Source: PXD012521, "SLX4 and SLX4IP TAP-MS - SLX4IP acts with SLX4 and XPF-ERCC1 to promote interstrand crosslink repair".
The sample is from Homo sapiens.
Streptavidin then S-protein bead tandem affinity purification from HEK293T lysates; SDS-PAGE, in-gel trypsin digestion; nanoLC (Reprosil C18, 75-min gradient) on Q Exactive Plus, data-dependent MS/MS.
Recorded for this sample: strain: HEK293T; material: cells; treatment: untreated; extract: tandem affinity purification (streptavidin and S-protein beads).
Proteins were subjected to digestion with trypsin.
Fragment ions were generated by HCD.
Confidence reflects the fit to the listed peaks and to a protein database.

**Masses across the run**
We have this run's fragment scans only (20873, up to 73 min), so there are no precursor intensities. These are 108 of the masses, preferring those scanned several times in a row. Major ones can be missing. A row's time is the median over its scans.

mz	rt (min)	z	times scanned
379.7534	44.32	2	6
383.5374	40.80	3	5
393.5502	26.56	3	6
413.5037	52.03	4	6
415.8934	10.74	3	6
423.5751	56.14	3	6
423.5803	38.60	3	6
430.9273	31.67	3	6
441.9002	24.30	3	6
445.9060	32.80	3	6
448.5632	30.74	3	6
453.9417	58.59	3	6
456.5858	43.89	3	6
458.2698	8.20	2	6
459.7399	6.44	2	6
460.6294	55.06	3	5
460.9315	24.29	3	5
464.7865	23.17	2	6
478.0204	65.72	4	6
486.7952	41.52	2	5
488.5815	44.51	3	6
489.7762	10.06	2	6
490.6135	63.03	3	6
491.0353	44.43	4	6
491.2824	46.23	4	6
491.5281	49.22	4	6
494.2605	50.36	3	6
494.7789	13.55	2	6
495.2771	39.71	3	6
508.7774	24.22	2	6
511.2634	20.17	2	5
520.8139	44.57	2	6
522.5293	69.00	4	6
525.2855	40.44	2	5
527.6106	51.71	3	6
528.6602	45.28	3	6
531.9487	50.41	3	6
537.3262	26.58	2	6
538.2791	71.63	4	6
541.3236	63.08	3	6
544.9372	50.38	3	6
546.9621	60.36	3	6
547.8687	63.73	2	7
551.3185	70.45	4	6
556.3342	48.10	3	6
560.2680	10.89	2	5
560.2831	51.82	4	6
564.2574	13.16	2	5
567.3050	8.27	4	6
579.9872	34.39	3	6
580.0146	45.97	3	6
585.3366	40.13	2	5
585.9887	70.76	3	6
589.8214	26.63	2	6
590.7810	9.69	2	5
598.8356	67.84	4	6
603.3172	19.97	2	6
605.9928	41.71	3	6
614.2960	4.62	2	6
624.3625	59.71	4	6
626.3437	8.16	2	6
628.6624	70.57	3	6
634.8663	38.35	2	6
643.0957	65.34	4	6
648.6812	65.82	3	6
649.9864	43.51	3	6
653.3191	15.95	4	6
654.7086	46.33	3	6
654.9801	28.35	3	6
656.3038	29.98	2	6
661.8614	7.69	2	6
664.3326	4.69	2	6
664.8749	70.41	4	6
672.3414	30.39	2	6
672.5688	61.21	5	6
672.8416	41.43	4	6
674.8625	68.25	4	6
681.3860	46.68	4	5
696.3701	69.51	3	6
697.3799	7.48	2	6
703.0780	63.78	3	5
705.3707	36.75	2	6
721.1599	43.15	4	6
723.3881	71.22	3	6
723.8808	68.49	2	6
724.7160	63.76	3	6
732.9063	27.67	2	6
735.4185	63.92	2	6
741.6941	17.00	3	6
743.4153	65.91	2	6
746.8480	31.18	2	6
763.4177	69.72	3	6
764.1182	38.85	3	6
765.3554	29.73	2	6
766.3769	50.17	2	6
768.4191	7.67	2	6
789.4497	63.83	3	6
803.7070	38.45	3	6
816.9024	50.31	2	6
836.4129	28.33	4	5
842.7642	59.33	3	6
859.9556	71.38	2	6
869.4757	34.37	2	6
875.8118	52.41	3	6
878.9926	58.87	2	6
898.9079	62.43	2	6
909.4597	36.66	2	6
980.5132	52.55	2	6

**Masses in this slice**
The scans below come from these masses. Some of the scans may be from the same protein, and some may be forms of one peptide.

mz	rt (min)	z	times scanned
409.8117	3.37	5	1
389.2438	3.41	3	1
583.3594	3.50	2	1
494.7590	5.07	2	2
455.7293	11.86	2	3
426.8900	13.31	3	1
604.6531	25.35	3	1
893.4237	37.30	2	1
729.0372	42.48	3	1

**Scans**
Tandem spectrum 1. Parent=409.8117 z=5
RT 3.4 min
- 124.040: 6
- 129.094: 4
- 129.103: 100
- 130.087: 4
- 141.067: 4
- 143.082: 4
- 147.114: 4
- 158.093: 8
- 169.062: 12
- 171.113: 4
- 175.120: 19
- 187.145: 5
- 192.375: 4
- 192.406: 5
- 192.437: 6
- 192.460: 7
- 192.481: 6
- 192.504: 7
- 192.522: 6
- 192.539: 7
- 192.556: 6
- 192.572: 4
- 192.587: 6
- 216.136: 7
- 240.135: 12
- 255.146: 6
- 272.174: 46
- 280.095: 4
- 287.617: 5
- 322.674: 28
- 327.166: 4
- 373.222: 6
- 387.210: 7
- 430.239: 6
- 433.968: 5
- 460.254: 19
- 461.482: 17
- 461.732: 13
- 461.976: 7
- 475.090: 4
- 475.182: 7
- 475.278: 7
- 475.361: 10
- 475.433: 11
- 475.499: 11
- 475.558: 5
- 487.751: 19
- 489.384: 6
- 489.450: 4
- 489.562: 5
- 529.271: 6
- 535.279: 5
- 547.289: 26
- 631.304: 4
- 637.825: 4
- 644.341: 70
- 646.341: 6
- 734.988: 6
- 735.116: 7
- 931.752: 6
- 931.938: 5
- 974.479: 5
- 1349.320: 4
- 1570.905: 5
Ion assignments: 175.120 y1 +R, 272.174 y2 +P, 373.222 y3 +T, 460.254 y4 +S, 547.289 y5 +S, 644.341 y6 +P, 322.674 y6^2, 430.239 y8^2 +SK, 487.751 y9^2 +D, 387.210 y11^3 +GK, 637.825 y12^2 +N[Deamidated], 255.146 y2-17, 169.062 b2-17, 158.093 a2, 216.136 int. KS
Best hit: NAQKSNQN[Deamidated]GKDSKPSSTPR
Assignment confidence: 0.85

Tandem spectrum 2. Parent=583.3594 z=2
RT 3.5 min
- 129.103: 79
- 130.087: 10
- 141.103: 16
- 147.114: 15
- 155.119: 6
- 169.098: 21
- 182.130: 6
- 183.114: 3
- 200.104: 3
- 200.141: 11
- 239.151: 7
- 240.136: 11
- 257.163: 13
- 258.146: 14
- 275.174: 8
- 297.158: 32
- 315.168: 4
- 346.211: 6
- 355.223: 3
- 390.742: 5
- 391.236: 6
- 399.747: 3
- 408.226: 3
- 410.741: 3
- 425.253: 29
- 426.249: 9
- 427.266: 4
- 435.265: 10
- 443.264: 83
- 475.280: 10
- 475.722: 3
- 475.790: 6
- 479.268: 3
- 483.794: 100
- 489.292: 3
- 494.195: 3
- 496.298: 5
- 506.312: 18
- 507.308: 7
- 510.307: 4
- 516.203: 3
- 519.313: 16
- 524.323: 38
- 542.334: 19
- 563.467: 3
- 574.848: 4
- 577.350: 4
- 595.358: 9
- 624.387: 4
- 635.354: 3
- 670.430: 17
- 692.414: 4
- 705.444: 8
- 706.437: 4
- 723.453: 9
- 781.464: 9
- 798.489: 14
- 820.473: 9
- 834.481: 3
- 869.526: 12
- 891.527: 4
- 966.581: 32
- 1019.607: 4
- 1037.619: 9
Ion assignments: 147.114 y1 +K, 275.174 y2 +Q, 346.211 y3 +A, 443.264 y4 +P, 542.334 y5 +V, 670.430 y6 +K, 798.489 y7 +Q, 399.747 y7^2, 869.526 y8 +A, 435.265 y8^2, 966.581 y9 +P, 483.794 y9^2, 1037.619 y10 +A, 519.313 y10^2, 200.141 b2 +KA, 624.387 b6, 723.453 b7 +V, 1019.607 b10 +PAQ, 510.307 b10^2, 129.103 y1-18, 130.087 y1-17, 257.163 y2-18, 258.146 y2-17, 425.253 y4-18, 781.464 y7-17, 391.236 y7-17^2, 475.280 y9-17^2, 182.130 b2-18, 183.114 b2-17, 479.268 b5-17, 240.136 b5-17^2, 705.444 b7-18, 574.848 parent-17^2, 141.103 int. AP-28, 169.098 int. AP, 200.104 int. AQ, 297.158 int. PAQ, 524.323 int. PAQKV
Best hit: KAPAQKVPAQK
Assignment confidence: 0.99

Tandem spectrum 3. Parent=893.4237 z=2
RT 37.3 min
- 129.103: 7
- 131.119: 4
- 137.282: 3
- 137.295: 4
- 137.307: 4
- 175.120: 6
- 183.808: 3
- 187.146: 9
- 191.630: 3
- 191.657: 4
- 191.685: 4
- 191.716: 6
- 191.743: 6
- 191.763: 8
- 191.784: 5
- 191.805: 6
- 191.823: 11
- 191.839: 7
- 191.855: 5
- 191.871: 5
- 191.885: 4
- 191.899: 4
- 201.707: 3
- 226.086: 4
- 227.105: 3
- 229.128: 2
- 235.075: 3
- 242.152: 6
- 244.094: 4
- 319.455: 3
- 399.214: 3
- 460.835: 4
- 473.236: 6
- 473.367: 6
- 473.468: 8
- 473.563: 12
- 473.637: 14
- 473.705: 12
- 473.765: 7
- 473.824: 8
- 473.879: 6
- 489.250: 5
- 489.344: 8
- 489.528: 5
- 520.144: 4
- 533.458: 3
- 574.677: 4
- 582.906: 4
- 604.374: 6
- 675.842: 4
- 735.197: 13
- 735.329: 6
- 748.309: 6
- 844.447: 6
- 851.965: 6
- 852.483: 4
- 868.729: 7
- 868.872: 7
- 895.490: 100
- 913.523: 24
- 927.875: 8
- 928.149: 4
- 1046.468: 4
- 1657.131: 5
Ion assignments: no assignments
Best hit: unidentified

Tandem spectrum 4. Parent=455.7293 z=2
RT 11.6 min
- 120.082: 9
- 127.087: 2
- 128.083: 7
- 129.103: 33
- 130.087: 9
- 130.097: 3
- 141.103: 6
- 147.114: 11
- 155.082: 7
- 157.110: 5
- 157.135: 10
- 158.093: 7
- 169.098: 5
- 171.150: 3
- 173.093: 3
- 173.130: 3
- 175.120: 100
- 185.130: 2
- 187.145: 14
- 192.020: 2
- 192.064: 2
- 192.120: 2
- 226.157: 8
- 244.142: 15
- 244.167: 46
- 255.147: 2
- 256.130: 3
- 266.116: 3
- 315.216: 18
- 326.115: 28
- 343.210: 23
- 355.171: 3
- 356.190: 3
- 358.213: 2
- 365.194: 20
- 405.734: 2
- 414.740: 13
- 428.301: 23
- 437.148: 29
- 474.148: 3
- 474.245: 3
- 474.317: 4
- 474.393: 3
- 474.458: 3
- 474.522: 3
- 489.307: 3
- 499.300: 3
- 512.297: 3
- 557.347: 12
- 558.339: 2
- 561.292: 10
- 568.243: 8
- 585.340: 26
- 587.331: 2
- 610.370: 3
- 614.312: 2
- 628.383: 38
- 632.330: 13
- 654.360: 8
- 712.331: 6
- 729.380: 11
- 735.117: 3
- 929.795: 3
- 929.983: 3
Ion assignments: 175.120 y1 +R, 343.210 y3 +AP, 587.331 y5 +PF, 568.243 b5, 157.110 y1-18, 158.093 y1-17, 255.147 y2-17, 192.064 b2-17, 120.082 imm F
Best hit: [Gln->pyro-Glu]-QPDPFAPR
Assignment confidence: 0.80

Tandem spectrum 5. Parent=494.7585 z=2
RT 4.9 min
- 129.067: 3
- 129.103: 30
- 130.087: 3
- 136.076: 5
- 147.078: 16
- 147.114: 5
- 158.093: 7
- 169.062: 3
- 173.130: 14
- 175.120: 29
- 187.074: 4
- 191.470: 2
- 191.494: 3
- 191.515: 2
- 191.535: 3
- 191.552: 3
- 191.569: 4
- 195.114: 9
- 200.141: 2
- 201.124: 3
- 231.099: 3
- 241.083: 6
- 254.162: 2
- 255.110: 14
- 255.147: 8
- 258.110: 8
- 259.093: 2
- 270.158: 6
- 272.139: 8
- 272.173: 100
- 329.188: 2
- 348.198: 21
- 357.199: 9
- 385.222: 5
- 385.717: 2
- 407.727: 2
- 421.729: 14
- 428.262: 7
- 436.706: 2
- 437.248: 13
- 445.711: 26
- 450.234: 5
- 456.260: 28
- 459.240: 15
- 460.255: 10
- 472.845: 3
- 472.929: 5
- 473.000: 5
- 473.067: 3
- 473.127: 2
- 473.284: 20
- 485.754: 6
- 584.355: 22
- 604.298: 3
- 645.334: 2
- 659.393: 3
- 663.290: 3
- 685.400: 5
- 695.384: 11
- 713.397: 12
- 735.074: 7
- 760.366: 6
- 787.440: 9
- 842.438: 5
Ion assignments: 147.078 y2 +GA, 604.298 y6, 437.248 y8^2 +RI, 272.139 b2 +DR, 385.222 b3 +I, 456.260 b4 +A, 584.355 b5 +K, 713.397 b6 +E, 357.199 b6^2, 842.438 b7 +E, 421.729 b7^2, 450.234 b8^2 +G, 129.067 y2-18, 258.110 y3-18, 255.110 b2-17, 695.384 b6-18, 348.198 b6-18^2, 428.262 a4, 685.400 a6, 485.754 parent-18^2
Best hit: DRIAKEEGA
Assignment confidence: 0.99

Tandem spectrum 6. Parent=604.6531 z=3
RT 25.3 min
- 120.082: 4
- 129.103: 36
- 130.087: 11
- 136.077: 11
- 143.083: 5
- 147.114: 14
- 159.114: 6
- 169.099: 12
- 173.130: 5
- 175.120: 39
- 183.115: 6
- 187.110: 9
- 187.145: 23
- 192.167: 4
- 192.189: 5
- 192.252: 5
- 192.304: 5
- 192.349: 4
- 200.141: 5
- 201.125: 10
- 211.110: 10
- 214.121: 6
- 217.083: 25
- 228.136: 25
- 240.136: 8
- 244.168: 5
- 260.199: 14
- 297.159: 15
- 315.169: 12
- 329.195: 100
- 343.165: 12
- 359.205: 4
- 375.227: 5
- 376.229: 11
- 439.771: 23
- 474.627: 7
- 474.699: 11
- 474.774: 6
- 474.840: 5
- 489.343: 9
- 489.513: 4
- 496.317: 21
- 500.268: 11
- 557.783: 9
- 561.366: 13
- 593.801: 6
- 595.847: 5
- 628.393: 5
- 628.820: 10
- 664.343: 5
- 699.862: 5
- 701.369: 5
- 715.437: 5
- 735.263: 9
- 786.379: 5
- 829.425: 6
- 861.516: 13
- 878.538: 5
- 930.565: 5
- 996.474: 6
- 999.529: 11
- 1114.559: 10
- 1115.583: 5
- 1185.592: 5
Ion assignments: 175.120 y1 +R, 329.195 y3 +PG, 701.369 y6 +EKD, 829.425 y8 +GA, 999.529 y10 +GL, 500.268 y10^2, 1114.559 y11 +N[Deamidated], 557.783 y11^2, 1185.592 y12 +A, 628.820 y13^2 +A, 664.343 y14^2 +A, 699.862 y15^2 +A, 228.136 b2 +LN, 315.169 b3 +S, 211.110 b2-17, 297.159 b3-18, 200.141 a2, 214.121 int. AAA, 343.165 int. N[Deamidated]GLG
Best hit: LNSVAAAAN[Deamidated]GLGAEKDPGR
Assignment confidence: 0.99

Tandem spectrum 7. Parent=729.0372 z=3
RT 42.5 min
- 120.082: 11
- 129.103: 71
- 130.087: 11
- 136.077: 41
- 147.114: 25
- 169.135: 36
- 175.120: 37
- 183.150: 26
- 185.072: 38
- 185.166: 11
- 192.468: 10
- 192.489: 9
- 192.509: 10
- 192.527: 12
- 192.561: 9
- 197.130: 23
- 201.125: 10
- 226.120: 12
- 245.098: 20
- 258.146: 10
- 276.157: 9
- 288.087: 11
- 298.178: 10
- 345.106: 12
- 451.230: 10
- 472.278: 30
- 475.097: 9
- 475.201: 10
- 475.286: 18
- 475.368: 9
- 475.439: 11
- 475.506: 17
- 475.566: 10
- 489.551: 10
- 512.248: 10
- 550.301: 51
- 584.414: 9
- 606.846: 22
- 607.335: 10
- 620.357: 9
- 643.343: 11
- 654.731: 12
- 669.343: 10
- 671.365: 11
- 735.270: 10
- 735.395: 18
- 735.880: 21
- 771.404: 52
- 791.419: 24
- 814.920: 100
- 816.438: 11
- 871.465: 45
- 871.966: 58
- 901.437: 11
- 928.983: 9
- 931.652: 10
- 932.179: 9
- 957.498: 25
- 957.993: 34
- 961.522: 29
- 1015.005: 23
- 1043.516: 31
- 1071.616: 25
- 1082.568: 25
Ion assignments: 175.120 y1 +R, 550.301 y9^2, 606.846 y10^2 +I, 671.365 y11^2 +E, 735.880 y12^2 +E, 771.404 y13^2 +A, 814.920 y14^2 +S, 871.465 y15^2 +L, 928.983 y16^2 +D, 957.498 y17^2 +G, 1015.005 y18^2 +D, 1043.516 y19^2 +G, 1082.568 y9-17, 129.103 a2, 288.087 int. DGD, 345.106 int. GDGD, 871.966 y15^2 M+1, 957.993 y17^2 M+1
Best hit: VGDGDLSAEEIPENEVSLRR
Assignment confidence: 0.99

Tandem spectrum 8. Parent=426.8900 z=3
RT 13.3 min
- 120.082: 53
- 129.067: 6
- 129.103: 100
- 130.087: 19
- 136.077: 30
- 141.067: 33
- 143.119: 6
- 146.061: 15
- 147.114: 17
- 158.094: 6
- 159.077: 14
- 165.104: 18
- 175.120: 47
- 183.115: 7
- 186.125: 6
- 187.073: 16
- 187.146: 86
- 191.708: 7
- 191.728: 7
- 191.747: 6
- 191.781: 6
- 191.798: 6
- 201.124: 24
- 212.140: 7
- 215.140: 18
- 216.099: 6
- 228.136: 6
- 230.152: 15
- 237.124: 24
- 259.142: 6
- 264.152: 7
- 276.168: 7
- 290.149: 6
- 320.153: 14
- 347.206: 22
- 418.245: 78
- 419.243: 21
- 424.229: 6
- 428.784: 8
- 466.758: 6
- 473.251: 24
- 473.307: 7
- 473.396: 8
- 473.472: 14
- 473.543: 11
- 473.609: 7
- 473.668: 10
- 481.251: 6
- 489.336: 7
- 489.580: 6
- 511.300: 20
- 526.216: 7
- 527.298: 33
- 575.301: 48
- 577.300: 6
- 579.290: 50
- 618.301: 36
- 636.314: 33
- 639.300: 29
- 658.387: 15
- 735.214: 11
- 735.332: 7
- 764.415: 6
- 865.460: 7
Ion assignments: 175.120 y1 +R, 276.168 y2 +T, 347.206 y3 +A, 418.245 y4 +A, 636.314 y5 +W[Dioxidation], 764.415 y6 +K, 865.460 y7 +T, 187.073 b2 +AD, 158.094 y1-17, 259.142 y2-17, 165.104 y3-18^2, 618.301 y5-18, 424.229 y7-18^2, 481.251 y8-18^2, 159.077 a2
Best hit: ADINTKW[Dioxidation]AATR
Assignment confidence: 0.90

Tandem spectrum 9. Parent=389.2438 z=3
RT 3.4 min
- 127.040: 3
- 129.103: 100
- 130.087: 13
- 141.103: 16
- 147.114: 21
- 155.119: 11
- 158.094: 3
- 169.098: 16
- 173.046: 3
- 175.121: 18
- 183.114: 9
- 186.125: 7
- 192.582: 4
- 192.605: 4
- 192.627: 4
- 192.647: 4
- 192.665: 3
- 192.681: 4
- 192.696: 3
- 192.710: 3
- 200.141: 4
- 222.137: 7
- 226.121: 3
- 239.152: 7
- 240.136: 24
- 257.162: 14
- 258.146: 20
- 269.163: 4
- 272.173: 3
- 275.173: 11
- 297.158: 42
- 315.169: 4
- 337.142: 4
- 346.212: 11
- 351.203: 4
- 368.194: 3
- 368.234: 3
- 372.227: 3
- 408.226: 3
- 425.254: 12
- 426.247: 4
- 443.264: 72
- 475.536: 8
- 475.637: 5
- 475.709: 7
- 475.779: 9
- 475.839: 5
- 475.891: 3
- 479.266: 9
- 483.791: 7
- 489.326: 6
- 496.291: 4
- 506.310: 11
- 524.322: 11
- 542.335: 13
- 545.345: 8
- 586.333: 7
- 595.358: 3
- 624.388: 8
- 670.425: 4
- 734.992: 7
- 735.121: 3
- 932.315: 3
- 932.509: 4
The same neutral mass as scan 2, in a different charge state and at about the same time. The peaks in common include scan 2's b6, y1, y2, y3, y4, y5, y6 and y9^2.
Ion assignments: 147.114 y1 +K, 275.173 y2 +Q, 346.212 y3 +A, 443.264 y4 +P, 222.137 y4^2, 542.335 y5 +V, 670.425 y6 +K, 483.791 y9^2 +PAQ, 200.141 b2 +KA, 368.234 b4 +PA, 496.291 b5 +Q, 624.388 b6 +K, 129.103 y1-18, 130.087 y1-17, 257.162 y2-18, 258.146 y2-17, 425.254 y4-18, 183.114 b2-17, 351.203 b4-17, 479.266 b5-17, 240.136 b5-17^2, 297.158 int. PAQ, 368.194 int. APAQ, 524.322 int. PAQKV
Best hit: KAPAQKVPAQK
Assignment confidence: 0.99

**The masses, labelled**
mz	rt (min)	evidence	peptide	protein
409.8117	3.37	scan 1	NAQKSNQN[Deamidated]GKDSKPSSTPR	NPM1
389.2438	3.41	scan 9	KAPAQKVPAQK	RPL14
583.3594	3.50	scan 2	KAPAQKVPAQK	RPL14
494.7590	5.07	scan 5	DRIAKEEGA	RPL3
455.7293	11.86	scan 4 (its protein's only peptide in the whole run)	[Gln->pyro-Glu]-QPDPFAPR (uncertain)	LYST, if the peptide is right (rests on one peptide)
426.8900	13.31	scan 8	ADINTKW[Dioxidation]AATR	RPL14
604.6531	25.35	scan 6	LNSVAAAAN[Deamidated]GLGAEKDPGR	ZNF703
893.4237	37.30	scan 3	unknown	-
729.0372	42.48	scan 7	VGDGDLSAEEIPENEVSLRR	RRP1B

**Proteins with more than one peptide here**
- Scans 2, 8 and 9: 2 peptides of Large ribosomal subunit protein eL14 (RPL14, P50914). These scans cover residues 80-90 and 172-182 of its 215 residues.